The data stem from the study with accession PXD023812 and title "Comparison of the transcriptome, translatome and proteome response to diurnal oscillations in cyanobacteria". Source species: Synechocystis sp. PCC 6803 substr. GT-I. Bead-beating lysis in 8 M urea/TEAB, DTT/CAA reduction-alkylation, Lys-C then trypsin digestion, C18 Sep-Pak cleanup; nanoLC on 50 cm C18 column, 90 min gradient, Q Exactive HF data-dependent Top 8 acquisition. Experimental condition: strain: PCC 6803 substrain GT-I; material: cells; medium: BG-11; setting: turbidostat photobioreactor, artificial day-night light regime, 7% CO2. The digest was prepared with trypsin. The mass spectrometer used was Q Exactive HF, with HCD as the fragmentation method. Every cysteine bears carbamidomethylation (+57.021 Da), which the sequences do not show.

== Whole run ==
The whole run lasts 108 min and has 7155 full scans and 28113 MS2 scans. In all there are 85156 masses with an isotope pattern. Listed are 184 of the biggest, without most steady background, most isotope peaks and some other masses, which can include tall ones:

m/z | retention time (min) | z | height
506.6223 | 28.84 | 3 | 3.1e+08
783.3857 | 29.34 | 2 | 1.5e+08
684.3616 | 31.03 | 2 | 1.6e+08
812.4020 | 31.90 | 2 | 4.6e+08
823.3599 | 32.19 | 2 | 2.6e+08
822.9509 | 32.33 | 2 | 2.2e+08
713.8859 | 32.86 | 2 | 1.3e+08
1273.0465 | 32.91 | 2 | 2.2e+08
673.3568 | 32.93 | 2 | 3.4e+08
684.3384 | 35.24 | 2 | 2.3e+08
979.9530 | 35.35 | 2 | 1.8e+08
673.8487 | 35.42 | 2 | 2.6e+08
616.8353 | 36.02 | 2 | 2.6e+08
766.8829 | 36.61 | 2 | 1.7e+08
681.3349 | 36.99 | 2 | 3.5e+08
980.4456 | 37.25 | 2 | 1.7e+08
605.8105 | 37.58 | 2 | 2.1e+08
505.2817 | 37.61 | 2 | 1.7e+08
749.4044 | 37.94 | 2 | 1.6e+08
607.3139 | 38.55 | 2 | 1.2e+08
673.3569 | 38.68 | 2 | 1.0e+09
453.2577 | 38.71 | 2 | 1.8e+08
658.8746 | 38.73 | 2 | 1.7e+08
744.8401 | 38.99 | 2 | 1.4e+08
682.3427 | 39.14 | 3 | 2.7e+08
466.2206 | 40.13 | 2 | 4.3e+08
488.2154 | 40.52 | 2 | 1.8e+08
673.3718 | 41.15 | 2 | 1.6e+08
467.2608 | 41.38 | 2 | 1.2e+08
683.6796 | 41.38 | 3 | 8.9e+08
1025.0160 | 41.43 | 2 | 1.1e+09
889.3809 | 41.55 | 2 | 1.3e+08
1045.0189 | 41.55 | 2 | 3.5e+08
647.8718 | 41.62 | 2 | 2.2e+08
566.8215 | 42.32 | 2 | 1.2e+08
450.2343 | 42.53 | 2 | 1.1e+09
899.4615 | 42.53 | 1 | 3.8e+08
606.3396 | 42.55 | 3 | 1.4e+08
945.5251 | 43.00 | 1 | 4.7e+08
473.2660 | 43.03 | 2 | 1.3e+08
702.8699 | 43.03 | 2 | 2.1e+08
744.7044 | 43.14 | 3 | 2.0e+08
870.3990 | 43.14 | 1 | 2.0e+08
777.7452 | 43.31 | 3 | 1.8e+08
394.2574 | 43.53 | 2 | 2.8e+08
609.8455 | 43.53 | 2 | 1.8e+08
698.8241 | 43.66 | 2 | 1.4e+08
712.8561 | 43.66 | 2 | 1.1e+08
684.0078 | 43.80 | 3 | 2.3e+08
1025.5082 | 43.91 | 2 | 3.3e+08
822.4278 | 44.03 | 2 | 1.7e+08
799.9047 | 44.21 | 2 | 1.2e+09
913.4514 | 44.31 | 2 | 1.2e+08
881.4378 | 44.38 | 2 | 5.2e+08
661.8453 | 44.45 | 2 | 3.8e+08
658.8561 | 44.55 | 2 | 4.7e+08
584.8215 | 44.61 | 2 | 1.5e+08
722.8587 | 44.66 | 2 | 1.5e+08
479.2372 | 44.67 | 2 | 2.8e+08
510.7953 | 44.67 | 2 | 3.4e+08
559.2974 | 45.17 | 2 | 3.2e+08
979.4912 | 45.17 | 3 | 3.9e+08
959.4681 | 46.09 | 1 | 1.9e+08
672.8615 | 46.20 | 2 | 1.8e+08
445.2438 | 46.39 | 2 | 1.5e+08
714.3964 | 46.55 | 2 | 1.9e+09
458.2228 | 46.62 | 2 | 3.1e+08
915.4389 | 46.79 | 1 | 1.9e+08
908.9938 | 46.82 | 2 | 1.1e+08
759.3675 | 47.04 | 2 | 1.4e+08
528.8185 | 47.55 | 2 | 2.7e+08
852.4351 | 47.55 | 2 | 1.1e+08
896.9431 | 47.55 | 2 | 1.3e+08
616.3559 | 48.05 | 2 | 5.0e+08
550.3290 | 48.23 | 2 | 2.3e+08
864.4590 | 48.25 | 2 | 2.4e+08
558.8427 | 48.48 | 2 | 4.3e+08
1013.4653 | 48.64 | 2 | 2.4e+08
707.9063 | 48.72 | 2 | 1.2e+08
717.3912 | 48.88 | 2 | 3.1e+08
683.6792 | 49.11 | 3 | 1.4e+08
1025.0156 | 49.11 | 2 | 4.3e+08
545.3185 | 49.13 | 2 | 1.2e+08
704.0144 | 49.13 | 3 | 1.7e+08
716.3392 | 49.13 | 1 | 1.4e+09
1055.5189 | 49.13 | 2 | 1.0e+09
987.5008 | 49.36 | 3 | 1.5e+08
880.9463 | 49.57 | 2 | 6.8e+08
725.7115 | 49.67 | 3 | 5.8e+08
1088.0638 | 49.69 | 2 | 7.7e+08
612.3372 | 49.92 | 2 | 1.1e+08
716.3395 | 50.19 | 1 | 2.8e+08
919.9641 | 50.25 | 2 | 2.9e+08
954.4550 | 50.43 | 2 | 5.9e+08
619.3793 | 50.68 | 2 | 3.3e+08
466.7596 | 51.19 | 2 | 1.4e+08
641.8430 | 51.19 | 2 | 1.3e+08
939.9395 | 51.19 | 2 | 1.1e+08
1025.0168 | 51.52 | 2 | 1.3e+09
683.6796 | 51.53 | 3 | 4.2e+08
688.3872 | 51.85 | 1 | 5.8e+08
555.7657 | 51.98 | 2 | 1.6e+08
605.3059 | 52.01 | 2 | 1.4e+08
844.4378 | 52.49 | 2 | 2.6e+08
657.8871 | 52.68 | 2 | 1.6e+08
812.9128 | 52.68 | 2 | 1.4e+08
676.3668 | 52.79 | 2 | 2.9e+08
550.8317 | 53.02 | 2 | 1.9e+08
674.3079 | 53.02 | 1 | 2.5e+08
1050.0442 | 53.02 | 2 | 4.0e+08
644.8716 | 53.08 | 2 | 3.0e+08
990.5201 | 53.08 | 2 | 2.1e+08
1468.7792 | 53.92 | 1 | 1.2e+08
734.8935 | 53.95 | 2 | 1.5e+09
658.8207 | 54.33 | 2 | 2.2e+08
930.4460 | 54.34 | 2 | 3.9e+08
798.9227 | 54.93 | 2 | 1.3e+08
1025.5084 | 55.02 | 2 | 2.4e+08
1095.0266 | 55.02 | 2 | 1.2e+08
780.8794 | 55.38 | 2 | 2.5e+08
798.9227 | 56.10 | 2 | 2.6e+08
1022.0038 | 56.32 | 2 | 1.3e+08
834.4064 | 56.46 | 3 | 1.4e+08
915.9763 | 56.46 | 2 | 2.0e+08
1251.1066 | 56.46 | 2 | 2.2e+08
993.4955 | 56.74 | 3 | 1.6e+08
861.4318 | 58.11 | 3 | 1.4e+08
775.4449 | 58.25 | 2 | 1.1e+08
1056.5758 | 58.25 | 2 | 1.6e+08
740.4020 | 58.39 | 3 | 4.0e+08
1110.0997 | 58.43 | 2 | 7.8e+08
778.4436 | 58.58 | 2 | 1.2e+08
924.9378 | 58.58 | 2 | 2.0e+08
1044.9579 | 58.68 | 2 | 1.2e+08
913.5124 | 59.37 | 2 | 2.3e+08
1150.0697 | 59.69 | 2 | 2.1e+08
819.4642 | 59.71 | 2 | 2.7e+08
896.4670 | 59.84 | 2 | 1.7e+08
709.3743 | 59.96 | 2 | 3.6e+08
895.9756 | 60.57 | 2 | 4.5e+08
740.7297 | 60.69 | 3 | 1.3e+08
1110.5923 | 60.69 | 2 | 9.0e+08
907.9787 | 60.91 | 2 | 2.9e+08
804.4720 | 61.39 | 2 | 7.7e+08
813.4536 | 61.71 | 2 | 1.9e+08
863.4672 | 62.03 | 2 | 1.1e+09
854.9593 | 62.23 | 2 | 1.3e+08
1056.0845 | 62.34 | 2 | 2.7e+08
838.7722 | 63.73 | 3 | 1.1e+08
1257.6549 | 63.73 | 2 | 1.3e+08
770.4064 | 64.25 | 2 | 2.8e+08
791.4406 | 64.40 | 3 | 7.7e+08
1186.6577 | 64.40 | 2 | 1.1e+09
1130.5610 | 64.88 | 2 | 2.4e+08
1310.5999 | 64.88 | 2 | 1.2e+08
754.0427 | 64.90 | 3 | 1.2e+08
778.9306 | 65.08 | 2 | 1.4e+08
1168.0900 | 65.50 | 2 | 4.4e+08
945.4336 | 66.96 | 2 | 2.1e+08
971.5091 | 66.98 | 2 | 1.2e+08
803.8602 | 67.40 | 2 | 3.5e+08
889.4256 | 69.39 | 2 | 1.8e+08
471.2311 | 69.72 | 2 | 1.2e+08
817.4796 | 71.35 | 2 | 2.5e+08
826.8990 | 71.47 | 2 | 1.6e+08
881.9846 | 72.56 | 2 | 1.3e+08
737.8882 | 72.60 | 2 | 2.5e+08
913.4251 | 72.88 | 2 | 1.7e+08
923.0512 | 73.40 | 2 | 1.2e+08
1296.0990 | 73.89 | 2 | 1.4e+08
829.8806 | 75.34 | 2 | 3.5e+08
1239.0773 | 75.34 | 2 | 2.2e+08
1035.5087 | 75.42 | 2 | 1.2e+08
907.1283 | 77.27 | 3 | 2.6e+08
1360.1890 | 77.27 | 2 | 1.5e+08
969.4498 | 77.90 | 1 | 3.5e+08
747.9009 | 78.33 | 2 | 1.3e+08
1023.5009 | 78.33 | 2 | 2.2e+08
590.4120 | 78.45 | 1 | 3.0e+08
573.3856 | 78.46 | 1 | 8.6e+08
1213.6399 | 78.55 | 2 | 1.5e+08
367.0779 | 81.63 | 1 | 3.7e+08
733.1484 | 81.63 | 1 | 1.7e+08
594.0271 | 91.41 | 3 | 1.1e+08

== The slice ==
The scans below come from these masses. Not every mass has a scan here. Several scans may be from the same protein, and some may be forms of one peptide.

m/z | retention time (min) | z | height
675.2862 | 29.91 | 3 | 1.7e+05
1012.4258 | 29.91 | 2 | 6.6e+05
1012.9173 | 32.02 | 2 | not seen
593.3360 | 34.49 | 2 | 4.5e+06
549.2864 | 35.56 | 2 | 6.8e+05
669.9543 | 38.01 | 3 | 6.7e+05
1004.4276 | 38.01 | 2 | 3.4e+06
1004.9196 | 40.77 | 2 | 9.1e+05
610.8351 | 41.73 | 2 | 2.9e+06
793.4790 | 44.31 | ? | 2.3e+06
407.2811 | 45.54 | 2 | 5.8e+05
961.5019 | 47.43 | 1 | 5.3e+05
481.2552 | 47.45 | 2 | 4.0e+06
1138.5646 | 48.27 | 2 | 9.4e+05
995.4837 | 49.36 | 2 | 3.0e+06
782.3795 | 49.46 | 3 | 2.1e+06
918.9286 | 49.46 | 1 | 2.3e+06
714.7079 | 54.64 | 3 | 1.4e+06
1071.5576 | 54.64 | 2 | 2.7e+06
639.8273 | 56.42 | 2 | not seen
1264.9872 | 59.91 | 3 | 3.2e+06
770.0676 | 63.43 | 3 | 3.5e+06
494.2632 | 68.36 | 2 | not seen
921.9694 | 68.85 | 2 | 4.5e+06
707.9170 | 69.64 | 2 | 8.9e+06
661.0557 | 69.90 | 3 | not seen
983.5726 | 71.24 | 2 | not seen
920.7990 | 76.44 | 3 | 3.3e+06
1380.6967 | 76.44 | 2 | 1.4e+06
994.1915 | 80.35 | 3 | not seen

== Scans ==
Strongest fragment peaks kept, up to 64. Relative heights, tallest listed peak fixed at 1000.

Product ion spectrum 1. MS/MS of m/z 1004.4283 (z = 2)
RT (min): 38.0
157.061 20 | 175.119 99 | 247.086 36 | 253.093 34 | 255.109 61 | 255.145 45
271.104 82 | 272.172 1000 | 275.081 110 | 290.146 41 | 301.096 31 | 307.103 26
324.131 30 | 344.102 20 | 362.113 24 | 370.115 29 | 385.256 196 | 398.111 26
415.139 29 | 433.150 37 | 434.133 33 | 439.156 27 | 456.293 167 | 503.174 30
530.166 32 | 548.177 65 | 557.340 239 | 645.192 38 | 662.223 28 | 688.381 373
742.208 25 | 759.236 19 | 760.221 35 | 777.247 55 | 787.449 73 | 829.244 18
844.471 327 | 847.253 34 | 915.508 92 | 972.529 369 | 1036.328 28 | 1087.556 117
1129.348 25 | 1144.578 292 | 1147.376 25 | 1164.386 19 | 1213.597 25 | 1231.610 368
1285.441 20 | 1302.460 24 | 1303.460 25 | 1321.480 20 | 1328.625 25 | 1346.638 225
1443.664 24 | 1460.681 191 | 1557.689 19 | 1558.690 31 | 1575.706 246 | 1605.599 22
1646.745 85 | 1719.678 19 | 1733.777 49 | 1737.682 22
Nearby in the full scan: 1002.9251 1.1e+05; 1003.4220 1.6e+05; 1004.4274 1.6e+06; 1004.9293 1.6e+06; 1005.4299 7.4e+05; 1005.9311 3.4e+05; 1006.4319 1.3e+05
Interpretation: GGCSADNDSGDGAGVMTAIPR
Estimated probability: 0.99
Assigned peaks: 175.12 y1, 272.17 y2, 385.26 y3, 456.29 y4, 557.34 y5, 688.38 y6, 787.45 y7, 844.47 y8, 915.51 y9, 972.53 y10, 1087.56 y11, 1144.58 y12, 1231.61 y13, 1346.64 y14, 1460.68 y15, 1575.71 y16, 1646.75 y17, 1733.78 y18, 275.08 b3, 362.11 b4, 433.15 b5, 548.18 b6, 662.22 b7, 777.25 b8, 1036.33 b11, 1164.39 b13, 255.15 y2-NH3, 1213.60 y13-H2O, 1328.63 y14-H2O, 1443.66 y15-NH3, 1557.69 y16-H2O, 1558.69 y16-NH3, 344.10 b4-H2O, 415.14 b5-H2O, 530.17 b6-H2O, 645.19 b7-NH3, 759.24 b8-H2O, 760.22 b8-NH3, 847.25 b9-NH3, 1302.46 b15-H2O, 1303.46 b15-NH3, 1605.60 b18-H2O, 247.09 a3, 434.13 int. CSAD

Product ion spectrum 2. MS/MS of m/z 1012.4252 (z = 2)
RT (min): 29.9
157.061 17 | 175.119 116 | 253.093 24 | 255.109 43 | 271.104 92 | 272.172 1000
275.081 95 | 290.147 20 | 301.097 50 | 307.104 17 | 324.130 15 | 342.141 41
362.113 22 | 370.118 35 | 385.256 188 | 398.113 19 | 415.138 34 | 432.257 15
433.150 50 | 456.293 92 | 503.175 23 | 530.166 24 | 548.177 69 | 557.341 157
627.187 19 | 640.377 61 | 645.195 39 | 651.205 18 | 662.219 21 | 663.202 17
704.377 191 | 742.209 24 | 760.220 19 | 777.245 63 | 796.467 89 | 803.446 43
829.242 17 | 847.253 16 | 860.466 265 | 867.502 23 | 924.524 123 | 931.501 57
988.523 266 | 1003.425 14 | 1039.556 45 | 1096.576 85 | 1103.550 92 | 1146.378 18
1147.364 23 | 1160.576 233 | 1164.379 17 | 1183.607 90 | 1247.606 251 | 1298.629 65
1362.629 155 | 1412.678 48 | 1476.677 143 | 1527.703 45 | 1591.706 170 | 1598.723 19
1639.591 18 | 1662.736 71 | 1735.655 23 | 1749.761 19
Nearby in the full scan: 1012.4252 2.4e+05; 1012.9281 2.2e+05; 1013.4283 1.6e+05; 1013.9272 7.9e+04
Compared with scan 1, this peptide measures about 15.99 Da heavier. The peaks in common include scan 1's b7, b8, b13, y1, y2, y3, y4 and y5. Shifted by that mass: that scan's y6 to 704.38, y7 to 803.45, y8 to 860.47, y9 to 931.50, y10 to 988.52.
Interpretation: GGCSADNDSGDGAGVM[Oxidation]TAIPR
Estimated probability: 0.99
Assigned peaks: 175.12 y1, 272.17 y2, 385.26 y3, 456.29 y4, 557.34 y5, 704.38 y6, 803.45 y7, 860.47 y8, 931.50 y9, 988.52 y10, 1103.55 y11, 1160.58 y12, 1247.61 y13, 1362.63 y14, 1476.68 y15, 1591.71 y16, 1662.74 y17, 1749.76 y18, 275.08 b3, 362.11 b4, 433.15 b5, 548.18 b6, 662.22 b7, 777.25 b8, 1164.38 b13, 1639.59 b18, 640.38 y6-CH4SO, 796.47 y8-CH4SO, 867.50 y9-CH4SO, 924.52 y10-CH4SO, 1039.56 y11-CH4SO, 1096.58 y12-CH4SO, 1183.61 y13-CH4SO, 1298.63 y14-CH4SO, 1412.68 y15-CH4SO, 1527.70 y16-CH4SO, 415.14 b5-H2O, 530.17 b6-H2O, 645.20 b7-NH3, 760.22 b8-NH3, 847.25 b9-NH3, 1146.38 b13-H2O, 1147.36 b13-NH3, 1735.66 b19-NH3, 1003.43 parent-H2O^2+

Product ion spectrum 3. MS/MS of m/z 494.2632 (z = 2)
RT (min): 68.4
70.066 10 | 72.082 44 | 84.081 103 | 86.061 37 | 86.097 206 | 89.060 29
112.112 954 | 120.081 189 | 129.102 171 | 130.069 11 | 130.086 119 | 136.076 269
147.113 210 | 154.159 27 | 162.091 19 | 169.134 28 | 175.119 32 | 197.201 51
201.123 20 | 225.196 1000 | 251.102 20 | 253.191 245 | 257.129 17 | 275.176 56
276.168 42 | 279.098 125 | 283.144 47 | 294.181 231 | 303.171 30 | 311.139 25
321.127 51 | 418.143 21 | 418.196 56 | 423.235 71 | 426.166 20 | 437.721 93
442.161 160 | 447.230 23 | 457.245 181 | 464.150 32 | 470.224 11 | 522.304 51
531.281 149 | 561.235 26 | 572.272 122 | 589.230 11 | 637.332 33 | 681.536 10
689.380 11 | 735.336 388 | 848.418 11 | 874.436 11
Interpretation: [Delta:H(2)C(2)]-LLYDYFK
Estimated probability: 0.85
Also possible: something else, 0.15
Assigned peaks: 147.11 y1, 294.18 y2, 457.25 y3, 572.27 y4, 735.34 y5, 848.42 y6, 253.19 b2, 531.28 b4, 129.10 y1-H2O, 130.09 y1-NH3, 112.11 a1, 225.20 a2, 251.10 int. YD-CO, 279.10 int. YD, 283.14 int. YF-CO, 311.14 int. YF, 426.17 int. DYF, 442.16 int. YDY, 589.23 int. YDYF, 84.08 imm. K-NH3, 86.10 imm. L/I, 120.08 imm. F, 136.08 imm. Y

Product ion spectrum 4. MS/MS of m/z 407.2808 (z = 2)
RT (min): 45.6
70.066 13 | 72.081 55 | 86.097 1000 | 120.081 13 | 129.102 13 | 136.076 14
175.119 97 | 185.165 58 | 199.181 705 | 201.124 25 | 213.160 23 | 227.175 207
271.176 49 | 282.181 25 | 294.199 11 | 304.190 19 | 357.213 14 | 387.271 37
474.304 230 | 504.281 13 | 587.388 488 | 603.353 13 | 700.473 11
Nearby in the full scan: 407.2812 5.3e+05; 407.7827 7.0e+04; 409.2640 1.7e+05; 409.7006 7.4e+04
Interpretation: LIISVLR
Estimated probability: 0.99
Assigned peaks: 175.12 y1, 387.27 y3, 474.30 y4, 587.39 y5, 294.20 y5^2+, 700.47 y6, 227.18 b2, 271.18 y2-NH3, 199.18 a2, 185.17 int. VL-CO, 201.12 int. IS, 213.16 int. VL, 72.08 imm. V, 86.10 imm. L/I

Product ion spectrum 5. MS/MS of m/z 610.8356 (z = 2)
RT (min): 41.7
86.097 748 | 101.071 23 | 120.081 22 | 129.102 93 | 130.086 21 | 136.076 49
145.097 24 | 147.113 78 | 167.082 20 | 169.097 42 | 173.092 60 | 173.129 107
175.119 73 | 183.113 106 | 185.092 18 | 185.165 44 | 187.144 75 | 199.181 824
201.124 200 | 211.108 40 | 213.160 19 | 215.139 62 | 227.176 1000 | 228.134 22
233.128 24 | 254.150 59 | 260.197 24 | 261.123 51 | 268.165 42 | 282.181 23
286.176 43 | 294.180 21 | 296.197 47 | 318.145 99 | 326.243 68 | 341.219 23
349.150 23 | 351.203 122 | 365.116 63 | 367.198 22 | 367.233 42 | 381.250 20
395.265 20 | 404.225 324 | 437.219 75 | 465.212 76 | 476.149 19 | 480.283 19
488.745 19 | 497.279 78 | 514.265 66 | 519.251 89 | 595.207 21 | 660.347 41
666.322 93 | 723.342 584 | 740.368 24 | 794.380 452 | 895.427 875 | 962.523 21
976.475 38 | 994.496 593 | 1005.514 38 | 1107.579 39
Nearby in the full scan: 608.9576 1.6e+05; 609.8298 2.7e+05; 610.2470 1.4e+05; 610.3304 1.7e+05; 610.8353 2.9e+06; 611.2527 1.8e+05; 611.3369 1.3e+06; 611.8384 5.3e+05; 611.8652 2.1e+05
Interpretation: LLVTAGFDGTAR
Estimated probability: 0.99
Assigned peaks: 175.12 y1, 404.23 y4, 519.25 y5, 666.32 y6, 723.34 y7, 794.38 y8, 895.43 y9, 994.50 y10, 1107.58 y11, 227.18 b2, 326.24 b3, 488.75 y10-H2O^2+, 199.18 a2, 145.10 int. TA-CO, 173.09 int. TA, 173.13 int. VT-CO, 183.11 int. VT-H2O, 185.17 int. LV-CO, 201.12 int. VT, 213.16 int. LV, 86.10 imm. L/I, 120.08 imm. F

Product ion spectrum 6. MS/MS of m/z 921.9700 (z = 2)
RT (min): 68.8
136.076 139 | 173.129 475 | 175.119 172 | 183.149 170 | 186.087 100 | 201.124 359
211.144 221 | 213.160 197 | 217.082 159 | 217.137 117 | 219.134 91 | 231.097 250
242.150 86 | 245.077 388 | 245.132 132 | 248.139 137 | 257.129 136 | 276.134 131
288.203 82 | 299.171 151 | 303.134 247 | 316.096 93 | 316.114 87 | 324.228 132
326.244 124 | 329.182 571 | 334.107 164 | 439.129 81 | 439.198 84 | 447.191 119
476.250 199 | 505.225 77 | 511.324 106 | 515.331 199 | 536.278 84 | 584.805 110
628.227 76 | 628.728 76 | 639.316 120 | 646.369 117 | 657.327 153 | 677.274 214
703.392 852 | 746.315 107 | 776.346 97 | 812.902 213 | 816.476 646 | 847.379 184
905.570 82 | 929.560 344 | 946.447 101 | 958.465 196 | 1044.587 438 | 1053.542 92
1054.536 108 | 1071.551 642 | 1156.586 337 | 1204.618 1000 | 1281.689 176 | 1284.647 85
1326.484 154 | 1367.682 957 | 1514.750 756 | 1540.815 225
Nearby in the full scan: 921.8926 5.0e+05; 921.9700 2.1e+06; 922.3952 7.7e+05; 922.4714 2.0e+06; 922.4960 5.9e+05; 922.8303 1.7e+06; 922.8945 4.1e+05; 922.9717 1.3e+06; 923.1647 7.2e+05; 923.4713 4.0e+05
Interpretation: SLQFYCDILGMNLLR
Estimated probability: 0.99
Assigned peaks: 175.12 y1, 288.20 y2, 515.33 y4, 646.37 y5, 703.39 y6, 816.48 y7, 929.56 y8, 1044.59 y9, 1204.62 y10, 1367.68 y11, 1514.75 y12, 201.12 b2, 329.18 b3, 476.25 b4, 639.32 b5, 812.90 y13-H2O^2+, 173.13 a2, 242.15 int. LQ, 248.14 int. QF-CO, 276.13 int. QF, 439.13 int. YCD, 439.20 int. QFY, 136.08 imm. Y

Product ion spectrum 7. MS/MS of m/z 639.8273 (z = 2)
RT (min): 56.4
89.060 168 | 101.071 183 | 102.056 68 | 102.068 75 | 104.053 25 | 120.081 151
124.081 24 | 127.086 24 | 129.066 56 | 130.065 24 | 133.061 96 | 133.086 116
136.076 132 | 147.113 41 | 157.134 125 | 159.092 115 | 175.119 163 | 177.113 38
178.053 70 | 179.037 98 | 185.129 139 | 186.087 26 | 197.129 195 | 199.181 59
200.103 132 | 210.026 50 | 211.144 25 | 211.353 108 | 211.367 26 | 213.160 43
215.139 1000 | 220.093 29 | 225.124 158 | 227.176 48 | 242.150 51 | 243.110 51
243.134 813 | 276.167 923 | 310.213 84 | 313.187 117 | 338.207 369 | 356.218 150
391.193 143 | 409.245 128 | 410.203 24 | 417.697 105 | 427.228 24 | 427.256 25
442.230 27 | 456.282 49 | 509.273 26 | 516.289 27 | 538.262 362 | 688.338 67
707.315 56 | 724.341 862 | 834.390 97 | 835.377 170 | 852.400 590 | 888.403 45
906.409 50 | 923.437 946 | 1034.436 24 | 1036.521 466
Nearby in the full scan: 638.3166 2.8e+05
Interpretation: ELLAQWFN[Deamidated]TR
Estimated probability: 0.99
Assigned peaks: 175.12 y1, 276.17 y2, 391.19 y3, 538.26 y4, 724.34 y5, 852.40 y6, 923.44 y7, 1036.52 y8, 243.13 b2, 356.22 b3, 427.26 b4, 707.32 y5-NH3, 834.39 y6-H2O, 835.38 y6-NH3, 417.70 y6-H2O^2+, 906.41 y7-NH3, 225.12 b2-H2O, 338.21 b3-H2O, 409.25 b4-H2O, 102.06 a1, 215.14 a2, 157.13 int. LA-CO, 185.13 int. LA, 199.18 int. LL-CO, 200.10 int. AQ, 227.18 int. LL, 313.19 int. LAQ, 101.07 imm. Q, 120.08 imm. F, 159.09 imm. W

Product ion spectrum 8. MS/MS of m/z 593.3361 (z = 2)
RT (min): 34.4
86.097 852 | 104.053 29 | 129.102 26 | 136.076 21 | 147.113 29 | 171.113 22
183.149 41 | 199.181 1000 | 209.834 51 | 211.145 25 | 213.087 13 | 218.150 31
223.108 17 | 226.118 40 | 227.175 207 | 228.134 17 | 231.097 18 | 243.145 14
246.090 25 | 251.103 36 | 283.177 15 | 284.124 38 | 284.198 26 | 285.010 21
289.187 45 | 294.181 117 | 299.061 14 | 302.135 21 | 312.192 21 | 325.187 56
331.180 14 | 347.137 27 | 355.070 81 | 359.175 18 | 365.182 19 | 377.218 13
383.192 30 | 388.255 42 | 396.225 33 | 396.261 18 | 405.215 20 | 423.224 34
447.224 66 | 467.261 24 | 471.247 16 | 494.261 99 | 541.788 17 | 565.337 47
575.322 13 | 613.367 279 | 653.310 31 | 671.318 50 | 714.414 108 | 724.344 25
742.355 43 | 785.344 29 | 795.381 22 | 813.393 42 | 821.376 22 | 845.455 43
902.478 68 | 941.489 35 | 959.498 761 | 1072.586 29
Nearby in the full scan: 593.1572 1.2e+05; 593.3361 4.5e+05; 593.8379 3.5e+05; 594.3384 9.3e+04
Interpretation: LIGGMTPQVAAK
Estimated probability: 0.99
Assigned peaks: 147.11 y1, 218.15 y2, 289.19 y3, 388.26 y4, 613.37 y6, 714.41 y7, 845.46 y8, 902.48 y9, 959.50 y10, 1072.59 y11, 227.18 b2, 284.20 b3, 129.10 y1-H2O, 941.49 y10-H2O, 471.25 y10-H2O^2+, 199.18 a2, 171.11 int. IG, 226.12 int. PQ, 228.13 int. QV, 246.09 int. GGM, 325.19 int. PQV, 347.14 int. GGMT, 359.18 int. IGGM, 396.23 int. PQVA, 467.26 int. PQVAA, 86.10 imm. L/I, 104.05 imm. M

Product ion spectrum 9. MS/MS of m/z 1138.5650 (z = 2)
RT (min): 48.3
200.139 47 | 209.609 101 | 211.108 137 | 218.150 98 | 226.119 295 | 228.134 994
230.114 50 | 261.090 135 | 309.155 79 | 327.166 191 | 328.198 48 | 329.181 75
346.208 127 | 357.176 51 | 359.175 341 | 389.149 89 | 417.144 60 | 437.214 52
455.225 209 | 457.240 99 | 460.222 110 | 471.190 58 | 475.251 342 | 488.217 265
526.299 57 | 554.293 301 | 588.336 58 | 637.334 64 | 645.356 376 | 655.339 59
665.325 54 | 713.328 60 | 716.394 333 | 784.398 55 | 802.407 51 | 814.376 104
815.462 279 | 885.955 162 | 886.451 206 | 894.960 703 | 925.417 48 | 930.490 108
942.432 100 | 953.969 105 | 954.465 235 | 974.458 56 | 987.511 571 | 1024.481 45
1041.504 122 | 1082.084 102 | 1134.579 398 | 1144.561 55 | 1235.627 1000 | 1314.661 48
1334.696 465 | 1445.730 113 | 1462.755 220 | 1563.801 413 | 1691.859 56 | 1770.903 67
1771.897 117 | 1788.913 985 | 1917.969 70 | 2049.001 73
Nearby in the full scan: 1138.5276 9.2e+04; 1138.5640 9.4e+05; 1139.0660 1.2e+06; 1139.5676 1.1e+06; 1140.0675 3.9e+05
Interpretation: VQMEPQTQVTFGDVAGIEQAK
Estimated probability: 0.99
Assigned peaks: 218.15 y2, 346.21 y3, 475.25 y4, 588.34 y5, 645.36 y6, 716.39 y7, 815.46 y8, 930.49 y9, 987.51 y10, 1134.58 y11, 1235.63 y12, 1334.70 y13, 1462.76 y14, 1563.80 y15, 1691.86 y16, 1788.91 y17, 894.96 y17^2+, 1917.97 y18, 2049.00 y19, 228.13 b2, 359.18 b3, 488.22 b4, 713.33 b6, 814.38 b7, 942.43 b8, 1041.50 b9, 328.20 y3-H2O, 329.18 y3-NH3, 457.24 y4-H2O, 1445.73 y14-NH3, 1770.90 y17-H2O, 1771.90 y17-NH3, 885.96 y17-H2O^2+, 886.45 y17-NH3^2+, 211.11 b2-NH3, 471.19 b4-NH3, 925.42 b8-NH3, 1024.48 b9-NH3, 200.14 a2, 460.22 a4, 226.12 int. PQ, 230.11 int. QT, 261.09 int. ME, 309.16 int. PQT-H2O, 327.17 int. PQT, 389.15 int. QME, 455.23 int. PQTQ, 554.29 int. PQTQV, 655.34 int. PQTQVT

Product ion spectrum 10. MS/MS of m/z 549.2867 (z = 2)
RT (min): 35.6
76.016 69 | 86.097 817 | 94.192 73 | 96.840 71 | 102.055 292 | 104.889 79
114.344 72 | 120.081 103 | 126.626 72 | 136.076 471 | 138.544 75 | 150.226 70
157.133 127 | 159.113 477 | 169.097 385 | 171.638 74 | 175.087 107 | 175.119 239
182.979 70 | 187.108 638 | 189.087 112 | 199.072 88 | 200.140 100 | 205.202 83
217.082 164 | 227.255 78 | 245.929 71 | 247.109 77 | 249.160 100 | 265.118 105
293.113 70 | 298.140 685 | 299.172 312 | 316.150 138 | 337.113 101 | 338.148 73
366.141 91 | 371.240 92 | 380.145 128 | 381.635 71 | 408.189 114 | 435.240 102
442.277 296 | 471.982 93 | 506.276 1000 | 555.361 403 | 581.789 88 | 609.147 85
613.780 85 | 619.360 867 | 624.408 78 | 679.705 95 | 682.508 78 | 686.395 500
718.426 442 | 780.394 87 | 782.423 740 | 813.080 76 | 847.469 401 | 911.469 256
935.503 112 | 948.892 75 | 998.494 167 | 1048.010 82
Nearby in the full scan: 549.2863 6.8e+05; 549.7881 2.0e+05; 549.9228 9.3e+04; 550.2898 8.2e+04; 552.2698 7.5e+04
Interpretation: VSEYIAM[Oxidation]LR
Estimated probability: 0.99
Assigned peaks: 175.12 y1, 435.24 y3, 506.28 y4, 619.36 y5, 782.42 y6, 911.47 y7, 998.49 y8, 187.11 b2, 316.15 b3, 371.24 y3-CH4SO, 442.28 y4-CH4SO, 555.36 y5-CH4SO, 718.43 y6-CH4SO, 847.47 y7-CH4SO, 169.10 b2-H2O, 298.14 b3-H2O, 159.11 a2, 189.09 int. SE-CO, 199.07 int. SE-H2O, 217.08 int. SE, 265.12 int. EY-CO, 293.11 int. EY, 380.15 int. SEY, 86.10 imm. L/I, 102.06 imm. E, 136.08 imm. Y

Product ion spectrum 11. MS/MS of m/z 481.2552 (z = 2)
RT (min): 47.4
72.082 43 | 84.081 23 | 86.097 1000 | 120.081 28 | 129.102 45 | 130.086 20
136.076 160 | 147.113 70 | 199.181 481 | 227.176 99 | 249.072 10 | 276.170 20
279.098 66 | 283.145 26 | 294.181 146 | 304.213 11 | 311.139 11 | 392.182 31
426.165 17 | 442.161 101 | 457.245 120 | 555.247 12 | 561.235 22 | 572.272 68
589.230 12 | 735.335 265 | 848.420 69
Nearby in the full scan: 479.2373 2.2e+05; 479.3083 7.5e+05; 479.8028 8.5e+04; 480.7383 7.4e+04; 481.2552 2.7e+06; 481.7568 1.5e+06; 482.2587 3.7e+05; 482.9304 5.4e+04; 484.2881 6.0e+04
Compared with scan 3, this peptide measures about 26.02 Da lighter. The peaks in common include scan 3's y1, y2, y3, y4, y5 and y6. Shifted by that mass: that scan's b2 to 227.18.
Interpretation: LLYDYFK
Estimated probability: 0.99
Assigned peaks: 147.11 y1, 294.18 y2, 457.25 y3, 572.27 y4, 735.34 y5, 848.42 y6, 227.18 b2, 129.10 y1-H2O, 130.09 y1-NH3, 276.17 y2-H2O, 555.25 y4-NH3, 199.18 a2, 279.10 int. YD, 283.15 int. YF-CO, 311.14 int. YF, 392.18 int. LYD, 426.17 int. DYF, 442.16 int. YDY, 589.23 int. YDYF, 84.08 imm. K-NH3, 86.10 imm. L/I, 120.08 imm. F, 136.08 imm. Y

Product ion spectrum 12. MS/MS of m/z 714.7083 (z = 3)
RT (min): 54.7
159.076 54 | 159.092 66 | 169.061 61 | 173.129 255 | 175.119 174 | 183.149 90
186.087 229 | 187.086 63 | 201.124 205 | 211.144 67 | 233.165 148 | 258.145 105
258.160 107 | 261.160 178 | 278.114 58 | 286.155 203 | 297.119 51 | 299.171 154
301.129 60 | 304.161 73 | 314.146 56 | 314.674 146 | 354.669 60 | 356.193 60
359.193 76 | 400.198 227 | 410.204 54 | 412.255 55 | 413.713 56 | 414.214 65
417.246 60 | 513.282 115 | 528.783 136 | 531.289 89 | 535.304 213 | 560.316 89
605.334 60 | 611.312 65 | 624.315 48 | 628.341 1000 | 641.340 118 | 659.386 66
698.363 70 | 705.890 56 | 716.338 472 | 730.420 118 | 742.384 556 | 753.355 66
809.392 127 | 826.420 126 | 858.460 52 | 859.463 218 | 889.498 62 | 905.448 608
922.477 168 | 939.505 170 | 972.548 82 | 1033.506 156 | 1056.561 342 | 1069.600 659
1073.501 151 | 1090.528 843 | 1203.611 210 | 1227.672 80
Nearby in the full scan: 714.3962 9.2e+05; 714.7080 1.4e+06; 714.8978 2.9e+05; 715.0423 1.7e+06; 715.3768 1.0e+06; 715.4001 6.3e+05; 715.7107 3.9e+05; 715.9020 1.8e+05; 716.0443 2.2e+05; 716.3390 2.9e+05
Interpretation: VWNLQGQLLGQYNPNLER
Estimated probability: 0.99
Assigned peaks: 175.12 y1, 304.16 y2, 417.25 y3, 531.29 y4, 628.34 y5, 314.67 y5^2+, 742.38 y6, 905.45 y7, 1033.51 y8, 1090.53 y9, 1203.61 y10, 286.16 b2, 400.20 b3, 513.28 b4, 641.34 b5, 698.36 b6, 826.42 b7, 939.51 b8, 611.31 y5-NH3, 1073.50 y9-NH3, 624.32 b5-NH3, 809.39 b7-NH3, 922.48 b8-NH3, 258.16 a2, 186.09 int. QG, 278.11 int. YN, 299.17 int. LQG, 301.13 int. WN, 314.15 int. QGQ, 356.19 int. NLQ, 412.26 int. GQLL, 414.21 int. WNL, 159.09 imm. W

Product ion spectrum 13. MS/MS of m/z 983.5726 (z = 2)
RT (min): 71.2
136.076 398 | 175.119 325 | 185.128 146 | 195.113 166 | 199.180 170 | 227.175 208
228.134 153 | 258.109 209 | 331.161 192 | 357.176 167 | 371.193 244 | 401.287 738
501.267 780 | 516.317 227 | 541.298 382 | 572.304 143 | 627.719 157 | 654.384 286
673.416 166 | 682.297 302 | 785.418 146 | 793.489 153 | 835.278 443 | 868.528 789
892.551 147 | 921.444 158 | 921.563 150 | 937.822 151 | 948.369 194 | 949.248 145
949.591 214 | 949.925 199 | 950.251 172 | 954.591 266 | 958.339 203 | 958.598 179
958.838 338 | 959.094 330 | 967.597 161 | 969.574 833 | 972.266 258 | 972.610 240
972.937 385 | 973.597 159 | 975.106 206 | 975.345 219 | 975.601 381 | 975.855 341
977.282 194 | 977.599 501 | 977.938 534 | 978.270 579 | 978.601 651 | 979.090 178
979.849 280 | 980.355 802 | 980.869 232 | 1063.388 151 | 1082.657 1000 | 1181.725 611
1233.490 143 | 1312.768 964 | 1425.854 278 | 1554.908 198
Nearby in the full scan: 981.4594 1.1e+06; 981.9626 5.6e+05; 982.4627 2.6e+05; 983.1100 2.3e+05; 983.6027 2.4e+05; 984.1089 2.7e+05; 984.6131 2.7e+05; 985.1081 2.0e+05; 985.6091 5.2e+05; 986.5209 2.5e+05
Interpretation: ALVQEIMVITPAIAN[Deamidated]LIR
Estimated probability: 0.99
Assigned peaks: 175.12 y1, 401.29 y3, 516.32 y4, 868.53 y8, 969.57 y9, 1082.66 y10, 1181.73 y11, 1312.77 y12, 1425.85 y13, 1554.91 y14, 185.13 b2, 541.30 b5, 654.38 b6, 785.42 b7, 357.18 int. VQE, 371.19 int. QEI

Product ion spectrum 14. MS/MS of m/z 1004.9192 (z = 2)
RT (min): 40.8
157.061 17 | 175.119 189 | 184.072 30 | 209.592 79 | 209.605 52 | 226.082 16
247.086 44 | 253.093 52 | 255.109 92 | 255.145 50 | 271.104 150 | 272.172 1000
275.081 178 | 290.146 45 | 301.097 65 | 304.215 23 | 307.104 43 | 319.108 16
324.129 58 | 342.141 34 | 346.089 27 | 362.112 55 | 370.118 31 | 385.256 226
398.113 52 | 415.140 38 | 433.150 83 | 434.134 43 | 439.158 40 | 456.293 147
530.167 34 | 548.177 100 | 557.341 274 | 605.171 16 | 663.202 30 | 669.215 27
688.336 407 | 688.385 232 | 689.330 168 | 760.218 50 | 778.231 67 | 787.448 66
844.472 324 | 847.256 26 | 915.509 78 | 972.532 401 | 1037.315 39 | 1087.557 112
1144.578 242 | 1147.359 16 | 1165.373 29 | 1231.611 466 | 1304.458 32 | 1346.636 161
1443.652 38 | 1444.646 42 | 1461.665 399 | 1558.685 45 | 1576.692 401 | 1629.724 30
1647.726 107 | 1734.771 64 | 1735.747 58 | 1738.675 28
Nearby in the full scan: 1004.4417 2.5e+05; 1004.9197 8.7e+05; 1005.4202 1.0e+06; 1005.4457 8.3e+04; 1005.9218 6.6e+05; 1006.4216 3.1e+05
Against scan 1, the neutral mass is about 0.98 Da heavier. Shared peaks include scan 1's y7, y8, y9, y10, y11, y12, y13 and y14. Shifted by that mass: scan 1's b7 to 663.20, b8 to 778.23, b11 to 1037.32, b13 to 1165.37, y15 to 1461.67.
Interpretation: GGCSADN[Deamidated]DSGDGAGVMTAIPR
Estimated probability: 0.99
Assigned peaks: 175.12 y1, 272.17 y2, 385.26 y3, 456.29 y4, 557.34 y5, 688.39 y6, 787.45 y7, 844.47 y8, 915.51 y9, 972.53 y10, 1087.56 y11, 1144.58 y12, 1231.61 y13, 1346.64 y14, 1461.67 y15, 1576.69 y16, 1647.73 y17, 1734.77 y18, 275.08 b3, 362.11 b4, 433.15 b5, 548.18 b6, 663.20 b7, 778.23 b8, 1037.32 b11, 1165.37 b13, 255.15 y2-NH3, 1443.65 y15-H2O, 1444.65 y15-NH3, 1558.69 y16-H2O, 1629.72 y17-H2O, 415.14 b5-H2O, 530.17 b6-H2O, 760.22 b8-H2O, 847.26 b9-H2O, 1147.36 b13-H2O, 247.09 a3, 301.10 int. CSA-H2O, 319.11 int. CSA, 346.09 int. DN[Deamidated]D, 434.13 int. CSAD

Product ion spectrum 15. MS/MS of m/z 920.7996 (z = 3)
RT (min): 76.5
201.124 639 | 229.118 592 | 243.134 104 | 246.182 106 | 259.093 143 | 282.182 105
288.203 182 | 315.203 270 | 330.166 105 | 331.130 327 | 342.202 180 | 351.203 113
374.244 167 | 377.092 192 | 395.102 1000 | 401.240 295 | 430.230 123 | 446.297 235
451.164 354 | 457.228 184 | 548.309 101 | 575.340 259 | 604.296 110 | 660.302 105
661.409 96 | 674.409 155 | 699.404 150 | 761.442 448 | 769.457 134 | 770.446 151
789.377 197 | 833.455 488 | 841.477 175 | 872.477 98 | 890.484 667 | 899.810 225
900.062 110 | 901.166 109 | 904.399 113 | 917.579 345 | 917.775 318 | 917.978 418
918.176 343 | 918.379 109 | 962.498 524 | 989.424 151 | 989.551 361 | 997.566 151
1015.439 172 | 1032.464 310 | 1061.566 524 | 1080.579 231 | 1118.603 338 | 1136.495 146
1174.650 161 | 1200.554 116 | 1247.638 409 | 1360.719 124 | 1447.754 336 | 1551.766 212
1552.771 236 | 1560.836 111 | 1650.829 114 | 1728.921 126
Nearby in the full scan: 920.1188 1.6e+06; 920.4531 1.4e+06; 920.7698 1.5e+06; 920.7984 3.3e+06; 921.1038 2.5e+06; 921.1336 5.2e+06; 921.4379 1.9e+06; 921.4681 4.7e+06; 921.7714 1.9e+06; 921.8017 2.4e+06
Interpretation: DLLDFNADQPAISLEEVESVESIVK
Estimated probability: 0.99
Assigned peaks: 246.18 y2, 446.30 y4, 575.34 y5, 674.41 y6, 761.44 y7, 890.48 y8, 989.55 y9, 1118.60 y10, 1247.64 y11, 1360.72 y12, 1447.75 y13, 1560.84 y14, 1728.92 y16, 229.12 b2, 342.20 b3, 457.23 b4, 604.30 b5, 789.38 b7, 904.40 b8, 1032.46 b9, 1200.55 b11, 872.48 y8-H2O, 1015.44 b9-NH3, 201.12 a2, 243.13 int. LE, 259.09 int. EE, 282.18 int. PAI, 330.17 int. SLE

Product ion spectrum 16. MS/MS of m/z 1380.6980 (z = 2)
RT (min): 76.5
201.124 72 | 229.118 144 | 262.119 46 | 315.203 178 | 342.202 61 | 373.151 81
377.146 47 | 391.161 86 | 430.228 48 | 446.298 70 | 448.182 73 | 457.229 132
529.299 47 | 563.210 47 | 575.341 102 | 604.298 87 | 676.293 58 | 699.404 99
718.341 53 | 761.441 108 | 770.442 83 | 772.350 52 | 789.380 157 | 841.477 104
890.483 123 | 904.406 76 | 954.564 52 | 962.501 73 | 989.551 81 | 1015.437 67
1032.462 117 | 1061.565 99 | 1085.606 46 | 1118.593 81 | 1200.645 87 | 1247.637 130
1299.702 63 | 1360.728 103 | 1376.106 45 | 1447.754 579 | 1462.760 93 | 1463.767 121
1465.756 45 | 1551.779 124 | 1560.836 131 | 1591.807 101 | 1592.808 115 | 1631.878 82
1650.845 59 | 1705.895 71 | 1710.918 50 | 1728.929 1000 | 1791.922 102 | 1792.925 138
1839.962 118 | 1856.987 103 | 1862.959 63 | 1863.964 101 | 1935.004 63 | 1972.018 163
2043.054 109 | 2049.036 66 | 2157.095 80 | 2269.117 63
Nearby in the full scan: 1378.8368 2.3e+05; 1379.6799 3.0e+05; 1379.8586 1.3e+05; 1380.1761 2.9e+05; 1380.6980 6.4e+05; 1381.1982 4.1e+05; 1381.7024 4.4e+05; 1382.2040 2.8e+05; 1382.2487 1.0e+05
Same neutral mass as scan 15, at another charge and at about the same time. The peaks in common include scan 15's y8, y9, y10, y11, y12, y13, y14 and y16.
Interpretation: DLLDFNADQPAISLEEVESVESIVK
Estimated probability: 0.99
Assigned peaks: 446.30 y4, 575.34 y5, 761.44 y7, 890.48 y8, 989.55 y9, 1118.59 y10, 1247.64 y11, 1360.73 y12, 1447.75 y13, 1560.84 y14, 1631.88 y15, 1728.93 y16, 1856.99 y17, 1972.02 y18, 2043.05 y19, 2157.10 y20, 229.12 b2, 342.20 b3, 457.23 b4, 604.30 b5, 718.34 b6, 789.38 b7, 904.41 b8, 1032.46 b9, 1710.92 y16-H2O, 1839.96 y17-NH3, 772.35 b7-NH3, 1015.44 b9-NH3, 201.12 a2, 262.12 int. FN, 377.15 int. DFN, 448.18 int. DFNA
Further peaks fit a co-eluting peptide: EFNVGYNAASLEYVDMLAAGIVDPAK/2 at m/z 1379.18, with 315.20 y3, 391.16 b3, 430.23 y4, 529.30 y5, 699.40 y7, 770.44 y8, 841.48 y9, 954.56 y10, 1085.61 y11, 1299.70 y13, 1462.76 y14, 1591.81 y15, 1791.92 y17, 1862.96 y18

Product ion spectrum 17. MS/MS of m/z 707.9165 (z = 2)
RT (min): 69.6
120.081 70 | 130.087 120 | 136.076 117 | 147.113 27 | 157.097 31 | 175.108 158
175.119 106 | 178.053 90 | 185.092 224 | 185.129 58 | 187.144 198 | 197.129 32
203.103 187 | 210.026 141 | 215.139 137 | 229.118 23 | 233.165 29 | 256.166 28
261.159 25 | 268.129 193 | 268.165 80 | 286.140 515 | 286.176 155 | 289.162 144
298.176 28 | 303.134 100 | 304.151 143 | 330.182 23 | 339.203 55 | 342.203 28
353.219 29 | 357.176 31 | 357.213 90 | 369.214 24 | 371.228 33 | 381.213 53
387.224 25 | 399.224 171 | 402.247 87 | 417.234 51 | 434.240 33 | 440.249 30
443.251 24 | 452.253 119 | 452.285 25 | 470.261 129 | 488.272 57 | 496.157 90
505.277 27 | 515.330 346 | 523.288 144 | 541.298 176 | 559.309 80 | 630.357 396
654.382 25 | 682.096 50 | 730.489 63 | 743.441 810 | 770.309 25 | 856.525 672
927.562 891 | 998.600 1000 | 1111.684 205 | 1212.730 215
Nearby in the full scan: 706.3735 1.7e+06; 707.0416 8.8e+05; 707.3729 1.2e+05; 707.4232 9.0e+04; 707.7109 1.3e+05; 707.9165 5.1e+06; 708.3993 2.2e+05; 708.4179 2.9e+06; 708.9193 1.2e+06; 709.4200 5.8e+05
Interpretation: TTTLAAILDLINR
Estimated probability: 0.99
Assigned peaks: 175.12 y1, 289.16 y2, 402.25 y3, 515.33 y4, 630.36 y5, 743.44 y6, 856.53 y7, 927.56 y8, 998.60 y9, 1111.68 y10, 1212.73 y11, 203.10 b2, 304.15 b3, 417.23 b4, 488.27 b5, 559.31 b6, 185.09 b2-H2O, 286.14 b3-H2O, 399.22 b4-H2O, 470.26 b5-H2O, 541.30 b6-H2O, 654.38 b7-H2O, 175.11 a2, 185.13 int. LA, 187.14 int. TL-CO, 197.13 int. TL-H2O, 215.14 int. TL, 229.12 int. LD, 256.17 int. LAA, 268.17 int. TLA-H2O, 286.18 int. TLA, 342.20 int. ILD, 357.21 int. TLAA, 387.22 int. TTLA

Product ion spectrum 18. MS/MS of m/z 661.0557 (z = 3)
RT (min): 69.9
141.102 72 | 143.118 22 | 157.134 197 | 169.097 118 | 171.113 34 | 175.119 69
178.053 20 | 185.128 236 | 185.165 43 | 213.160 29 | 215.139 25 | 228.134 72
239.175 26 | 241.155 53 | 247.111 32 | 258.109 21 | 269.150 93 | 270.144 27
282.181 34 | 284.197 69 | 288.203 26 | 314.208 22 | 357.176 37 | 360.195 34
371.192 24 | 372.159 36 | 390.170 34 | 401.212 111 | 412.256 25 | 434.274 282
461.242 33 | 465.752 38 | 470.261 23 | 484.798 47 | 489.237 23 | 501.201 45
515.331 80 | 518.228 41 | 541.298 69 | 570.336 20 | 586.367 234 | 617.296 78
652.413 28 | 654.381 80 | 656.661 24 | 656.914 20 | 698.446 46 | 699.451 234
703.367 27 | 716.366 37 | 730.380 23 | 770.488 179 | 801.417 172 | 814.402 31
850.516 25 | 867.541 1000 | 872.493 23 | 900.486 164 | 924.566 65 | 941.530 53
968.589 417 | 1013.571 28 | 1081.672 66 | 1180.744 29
Compared with scan 13, the neutral mass is about 15.01 Da heavier. Shared peaks include scan 13's b2, b5, b6 and y1.
Interpretation: ALVQEIM[Oxidation]VITPAIANLIR
Estimated probability: 0.99
Assigned peaks: 175.12 y1, 288.20 y2, 515.33 y4, 586.37 y5, 699.45 y6, 770.49 y7, 867.54 y8, 434.27 y8^2+, 968.59 y9, 484.80 y9^2+, 1081.67 y10, 1180.74 y11, 185.13 b2, 284.20 b3, 412.26 b4, 541.30 b5, 654.38 b6, 801.42 b7, 900.49 b8, 1013.57 b9, 850.52 y8-NH3, 157.13 a2, 872.49 a8, 141.10 int. PA-CO, 169.10 int. PA, 185.17 int. LV-CO, 213.16 int. LV, 215.14 int. IT, 228.13 int. VQ, 247.11 int. M[Oxidation]V, 258.11 int. QE, 270.14 int. TPA, 282.18 int. PAI, 314.21 int. VIT, 357.18 int. VQE, 360.20 int. IM[Oxidation]V, 371.19 int. QEI, 372.16 int. EIM[Oxidation]-H2O, 390.17 int. EIM[Oxidation], 461.24 int. M[Oxidation]VIT, 470.26 int. LVQE, 489.24 int. EIM[Oxidation]V, 518.23 int. QEIM[Oxidation]

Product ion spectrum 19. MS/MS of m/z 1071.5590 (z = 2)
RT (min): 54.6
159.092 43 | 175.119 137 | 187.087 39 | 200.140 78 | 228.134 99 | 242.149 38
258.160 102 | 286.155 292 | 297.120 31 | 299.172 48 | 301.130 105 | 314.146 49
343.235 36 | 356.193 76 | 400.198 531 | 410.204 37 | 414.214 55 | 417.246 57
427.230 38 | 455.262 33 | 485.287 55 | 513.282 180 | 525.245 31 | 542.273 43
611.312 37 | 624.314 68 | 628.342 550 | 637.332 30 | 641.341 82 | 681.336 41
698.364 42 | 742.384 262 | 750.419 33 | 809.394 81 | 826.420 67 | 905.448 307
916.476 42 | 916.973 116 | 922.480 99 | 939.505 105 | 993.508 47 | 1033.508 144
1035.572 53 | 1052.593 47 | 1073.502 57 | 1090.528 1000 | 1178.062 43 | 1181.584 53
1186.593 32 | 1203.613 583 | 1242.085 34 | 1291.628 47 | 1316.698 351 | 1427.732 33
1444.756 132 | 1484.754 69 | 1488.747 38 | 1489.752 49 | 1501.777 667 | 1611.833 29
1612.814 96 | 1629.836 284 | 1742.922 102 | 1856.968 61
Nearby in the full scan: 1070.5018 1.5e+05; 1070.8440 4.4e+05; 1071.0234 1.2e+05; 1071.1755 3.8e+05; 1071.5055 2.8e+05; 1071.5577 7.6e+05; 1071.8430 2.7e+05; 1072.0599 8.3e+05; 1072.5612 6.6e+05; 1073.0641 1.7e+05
Same neutral mass as scan 12, in a different charge state and at about the same time. Recurring here: scan 12's y1, y3, y5, y6, y7, y8, y9 and y10.
Interpretation: VWNLQGQLLGQYNPNLER
Estimated probability: 0.99
Assigned peaks: 175.12 y1, 417.25 y3, 628.34 y5, 742.38 y6, 905.45 y7, 1033.51 y8, 1090.53 y9, 1203.61 y10, 1316.70 y11, 1444.76 y12, 1501.78 y13, 1629.84 y14, 1742.92 y15, 1856.97 y16, 286.16 b2, 400.20 b3, 513.28 b4, 641.34 b5, 698.36 b6, 826.42 b7, 939.51 b8, 1052.59 b9, 1611.83 b14, 611.31 y5-NH3, 1073.50 y9-NH3, 1186.59 y10-NH3, 1427.73 y12-NH3, 1484.75 y13-NH3, 1612.81 y14-NH3, 624.31 b5-NH3, 681.34 b6-NH3, 809.39 b7-NH3, 922.48 b8-NH3, 1035.57 b9-NH3, 258.16 a2, 485.29 a4, 200.14 int. NL-CO, 228.13 int. NL, 242.15 int. LQ, 299.17 int. LQG, 301.13 int. WN, 314.15 int. QGQ, 356.19 int. NLQ, 414.21 int. WNL, 427.23 int. LQGQ, 542.27 int. WNLQ, 159.09 imm. W

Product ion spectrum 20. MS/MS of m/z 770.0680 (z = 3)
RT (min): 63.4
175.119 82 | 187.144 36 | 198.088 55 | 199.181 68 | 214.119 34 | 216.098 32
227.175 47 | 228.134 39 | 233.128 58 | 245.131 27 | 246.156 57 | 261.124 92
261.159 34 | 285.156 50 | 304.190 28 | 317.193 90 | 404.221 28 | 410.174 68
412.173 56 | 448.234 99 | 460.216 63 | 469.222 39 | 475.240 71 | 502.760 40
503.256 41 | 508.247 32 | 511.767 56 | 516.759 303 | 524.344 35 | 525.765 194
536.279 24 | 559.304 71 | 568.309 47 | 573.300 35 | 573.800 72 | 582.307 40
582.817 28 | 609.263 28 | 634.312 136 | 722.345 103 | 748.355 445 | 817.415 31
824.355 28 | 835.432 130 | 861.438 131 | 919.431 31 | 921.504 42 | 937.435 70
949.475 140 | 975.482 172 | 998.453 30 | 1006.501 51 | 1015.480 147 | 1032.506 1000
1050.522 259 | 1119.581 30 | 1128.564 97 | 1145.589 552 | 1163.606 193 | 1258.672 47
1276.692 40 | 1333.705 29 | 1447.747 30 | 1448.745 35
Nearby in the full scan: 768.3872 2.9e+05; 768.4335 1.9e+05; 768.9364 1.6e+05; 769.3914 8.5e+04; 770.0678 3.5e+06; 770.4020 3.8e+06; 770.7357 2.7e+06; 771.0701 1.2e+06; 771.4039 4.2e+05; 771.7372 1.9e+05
Interpretation: LLGHN[Deamidated]GEINTLLGNINWMAAR
Estimated probability: 0.95
Assigned peaks: 175.12 y1, 246.16 y2, 317.19 y3, 448.23 y4, 634.31 y5, 748.36 y6, 861.44 y7, 975.48 y8, 1032.51 y9, 516.76 y9^2+, 1145.59 y10, 573.30 y10^2+, 1258.67 y11, 227.18 b2, 536.28 b5, 722.35 b7, 835.43 b8, 949.48 b9, 475.24 b9^2+, 1050.52 b10, 525.77 b10^2+, 1163.61 b11, 582.31 b11^2+, 1276.69 b12, 1333.71 b13, 1447.75 b14, 1015.48 y9-NH3, 508.25 y9-NH3^2+, 1128.56 y10-NH3, 817.42 b8-H2O, 199.18 a2, 198.09 int. NT-H2O, 216.10 int. NT, 228.13 int. IN, 285.16 int. LGN, 1448.75 b14 isotope

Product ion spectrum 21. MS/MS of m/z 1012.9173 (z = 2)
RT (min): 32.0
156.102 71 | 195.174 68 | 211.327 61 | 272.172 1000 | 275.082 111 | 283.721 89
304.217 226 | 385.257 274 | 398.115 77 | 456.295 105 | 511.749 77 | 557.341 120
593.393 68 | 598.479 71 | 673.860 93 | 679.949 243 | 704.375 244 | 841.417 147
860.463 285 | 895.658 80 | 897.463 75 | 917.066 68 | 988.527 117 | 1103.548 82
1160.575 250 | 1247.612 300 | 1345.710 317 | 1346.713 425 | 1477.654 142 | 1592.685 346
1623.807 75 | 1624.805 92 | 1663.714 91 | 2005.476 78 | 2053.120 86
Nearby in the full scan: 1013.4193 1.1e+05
Relative to scan 2, the neutral mass is about 0.98 Da heavier. The peaks in common include scan 2's y4, y5, y6, y8, y10, y11, y12 and y13. Moved by the same mass: that scan's y15 to 1477.65, y16 to 1592.69, y17 to 1663.71.
Interpretation: GGCSADN[Deamidated]DSGDGAGVM[Oxidation]TAIPR
Estimated probability: 0.98
Assigned peaks: 272.17 y2, 385.26 y3, 456.30 y4, 557.34 y5, 704.38 y6, 860.46 y8, 988.53 y10, 1103.55 y11, 1160.58 y12, 1247.61 y13, 1477.65 y15, 1592.69 y16, 1663.71 y17, 275.08 b3

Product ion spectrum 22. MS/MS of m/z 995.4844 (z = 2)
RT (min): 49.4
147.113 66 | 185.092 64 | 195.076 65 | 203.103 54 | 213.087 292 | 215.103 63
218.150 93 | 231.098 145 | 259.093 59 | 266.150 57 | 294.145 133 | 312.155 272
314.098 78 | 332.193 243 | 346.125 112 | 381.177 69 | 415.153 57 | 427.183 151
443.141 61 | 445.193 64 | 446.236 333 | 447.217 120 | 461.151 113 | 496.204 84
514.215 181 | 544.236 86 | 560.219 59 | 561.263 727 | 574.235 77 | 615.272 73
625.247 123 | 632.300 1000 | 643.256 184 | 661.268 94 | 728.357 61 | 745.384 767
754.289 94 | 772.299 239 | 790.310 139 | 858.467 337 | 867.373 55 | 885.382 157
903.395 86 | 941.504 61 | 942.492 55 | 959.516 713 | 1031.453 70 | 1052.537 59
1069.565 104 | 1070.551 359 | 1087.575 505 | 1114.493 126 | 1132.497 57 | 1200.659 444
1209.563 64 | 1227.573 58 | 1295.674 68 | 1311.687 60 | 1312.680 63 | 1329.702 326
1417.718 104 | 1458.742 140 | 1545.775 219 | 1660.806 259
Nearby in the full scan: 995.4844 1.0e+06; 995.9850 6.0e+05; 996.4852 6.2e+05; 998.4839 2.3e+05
Interpretation: ETVDSEELQTLLANN[Deamidated]NAK
Estimated probability: 0.55
Also possible: ETVDSEELQTLLAN[Deamidated]NNAK, 0.40
The doubt is over which residue is modified.
Assigned peaks (top candidate): 147.11 y1, 218.15 y2, 332.19 y3, 447.22 y4, 561.26 y5, 632.30 y6, 745.38 y7, 858.47 y8, 959.52 y9, 1087.58 y10, 1200.66 y11, 1329.70 y12, 1458.74 y13, 1545.78 y14, 1660.81 y15, 231.10 b2, 445.19 b4, 661.27 b6, 790.31 b7, 903.40 b8, 1031.45 b9, 1132.50 b10, 544.24 y5-NH3, 615.27 y6-NH3, 728.36 y7-NH3, 941.50 y9-H2O, 942.49 y9-NH3, 1069.57 y10-H2O, 1070.55 y10-NH3, 1311.69 y12-H2O, 1312.68 y12-NH3, 213.09 b2-H2O, 312.16 b3-H2O, 427.18 b4-H2O, 514.22 b5-H2O, 643.26 b6-H2O, 772.30 b7-H2O, 885.38 b8-H2O, 1114.49 b10-H2O, 1227.57 b11-H2O, 203.10 a2, 215.10 int. VD, 259.09 int. EE, 346.13 int. SEE, 461.15 int. DSEE

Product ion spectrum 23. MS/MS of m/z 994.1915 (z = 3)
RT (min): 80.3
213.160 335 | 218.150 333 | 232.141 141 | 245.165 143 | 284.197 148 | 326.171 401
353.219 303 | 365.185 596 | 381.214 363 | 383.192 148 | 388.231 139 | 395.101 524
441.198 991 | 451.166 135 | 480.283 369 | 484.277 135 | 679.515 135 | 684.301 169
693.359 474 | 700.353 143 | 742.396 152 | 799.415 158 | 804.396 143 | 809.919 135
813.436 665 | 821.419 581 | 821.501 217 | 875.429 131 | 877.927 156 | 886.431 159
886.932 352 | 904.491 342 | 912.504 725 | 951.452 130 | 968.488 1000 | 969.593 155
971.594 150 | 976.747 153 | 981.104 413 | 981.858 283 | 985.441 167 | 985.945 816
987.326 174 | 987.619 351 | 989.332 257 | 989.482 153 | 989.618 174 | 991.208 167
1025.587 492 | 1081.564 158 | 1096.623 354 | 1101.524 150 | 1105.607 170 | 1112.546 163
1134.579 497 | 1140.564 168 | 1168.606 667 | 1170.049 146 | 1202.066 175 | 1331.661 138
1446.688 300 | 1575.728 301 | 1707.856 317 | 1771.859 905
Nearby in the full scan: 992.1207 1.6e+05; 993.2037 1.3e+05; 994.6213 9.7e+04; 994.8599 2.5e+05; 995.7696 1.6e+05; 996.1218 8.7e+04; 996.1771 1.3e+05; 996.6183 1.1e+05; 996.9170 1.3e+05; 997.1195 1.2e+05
Interpretation: LVESLAEAVIALPVEDYSLFQNTLM[Oxidation]AK
Estimated probability: 0.99
Assigned peaks: 218.15 y2, 365.19 y3, 693.36 y6, 821.42 y7, 968.49 y8, 1081.56 y9, 1168.61 y10, 1331.66 y11, 1446.69 y12, 1575.73 y13, 1771.86 y15, 886.43 y15^2+, 213.16 b2, 742.40 b7, 813.44 b8, 912.50 b9, 1025.59 b10, 1096.62 b11, 804.40 y7-NH3, 904.49 y8-CH4SO, 951.45 y8-NH3, 1707.86 y15-CH4SO, 877.93 y15-NH3^2+, 284.20 int. AVI, 326.17 int. PVE, 441.20 int. PVED

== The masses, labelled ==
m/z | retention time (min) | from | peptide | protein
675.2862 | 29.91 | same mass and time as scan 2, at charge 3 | GGCSADNDSGDGAGVM[Oxidation]TAIPR | gltS
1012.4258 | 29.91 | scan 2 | GGCSADNDSGDGAGVM[Oxidation]TAIPR | gltS
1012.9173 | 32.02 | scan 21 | GGCSADN[Deamidated]DSGDGAGVM[Oxidation]TAIPR | gltS
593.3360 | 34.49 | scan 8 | LIGGMTPQVAAK | pilT
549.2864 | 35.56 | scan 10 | VSEYIAM[Oxidation]LR | gltS
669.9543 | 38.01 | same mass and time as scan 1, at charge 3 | GGCSADNDSGDGAGVMTAIPR | gltS
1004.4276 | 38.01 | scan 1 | GGCSADNDSGDGAGVMTAIPR | gltS
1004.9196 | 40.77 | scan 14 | GGCSADN[Deamidated]DSGDGAGVMTAIPR | gltS
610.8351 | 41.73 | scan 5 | LLVTAGFDGTAR | slr1410
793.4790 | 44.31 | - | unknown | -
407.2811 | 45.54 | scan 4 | LIISVLR | Slr1143 protein (P73272)
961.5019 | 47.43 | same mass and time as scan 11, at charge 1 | LLYDYFK | gltS
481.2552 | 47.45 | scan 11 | LLYDYFK | gltS
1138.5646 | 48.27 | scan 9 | VQMEPQTQVTFGDVAGIEQAK | ftsH3
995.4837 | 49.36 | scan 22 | ETVDSEELQTLLANN[Deamidated]NAK (site uncertain) | ftsH3
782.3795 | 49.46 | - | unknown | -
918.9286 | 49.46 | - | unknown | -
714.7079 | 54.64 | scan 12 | VWNLQGQLLGQYNPNLER | slr1410
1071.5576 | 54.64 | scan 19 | VWNLQGQLLGQYNPNLER | slr1410
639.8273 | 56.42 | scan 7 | ELLAQWFN[Deamidated]TR | gltS
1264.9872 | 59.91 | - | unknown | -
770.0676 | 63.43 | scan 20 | LLGHN[Deamidated]GEINTLLGNINWMAAR | gltS
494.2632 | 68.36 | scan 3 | [Delta:H(2)C(2)]-LLYDYFK | gltS
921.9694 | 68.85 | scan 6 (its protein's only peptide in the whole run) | SLQFYCDILGMNLLR | gloA (rests on one peptide)
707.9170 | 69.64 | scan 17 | TTTLAAILDLINR | pilT
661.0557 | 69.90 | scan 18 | ALVQEIM[Oxidation]VITPAIANLIR | pilT
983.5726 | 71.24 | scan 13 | ALVQEIMVITPAIAN[Deamidated]LIR | pilT
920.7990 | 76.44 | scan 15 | DLLDFNADQPAISLEEVESVESIVK | gltS
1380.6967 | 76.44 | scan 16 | DLLDFNADQPAISLEEVESVESIVK | gltS
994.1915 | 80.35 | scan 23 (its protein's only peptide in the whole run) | LVESLAEAVIALPVEDYSLFQNTLM[Oxidation]AK | Slr1209 protein (P73360) (rests on one peptide)

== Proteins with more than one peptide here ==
- Scans 1, 2, 3, 7, 10, 11, 14, 15, 16, 20 and 21: 6 peptides of Ferredoxin-dependent glutamate synthase 2 (gltS, P55038). These scans cover residues 68-98, 259-279, 526-532, 880-904 and 1020-1028 of its 1556 residues.
- Scans 5, 12 and 19: 2 peptides of Uncharacterized WD repeat-containing protein slr1410 (slr1410, P73595). These scans cover residues 236-247 and 289-306 of its 334 residues.
- Scans 8, 13, 17 and 18: 3 peptides of Twitching motility protein (pilT, P74463). These scans cover residues 141-153, 286-303 and 356-367 of its 369 residues.
- Scans 9 and 22: 2 peptides of ATP-dependent zinc metalloprotease FtsH 3 (ftsH3, P72991). These scans cover residues 150-170 and 594-611 of its 616 residues.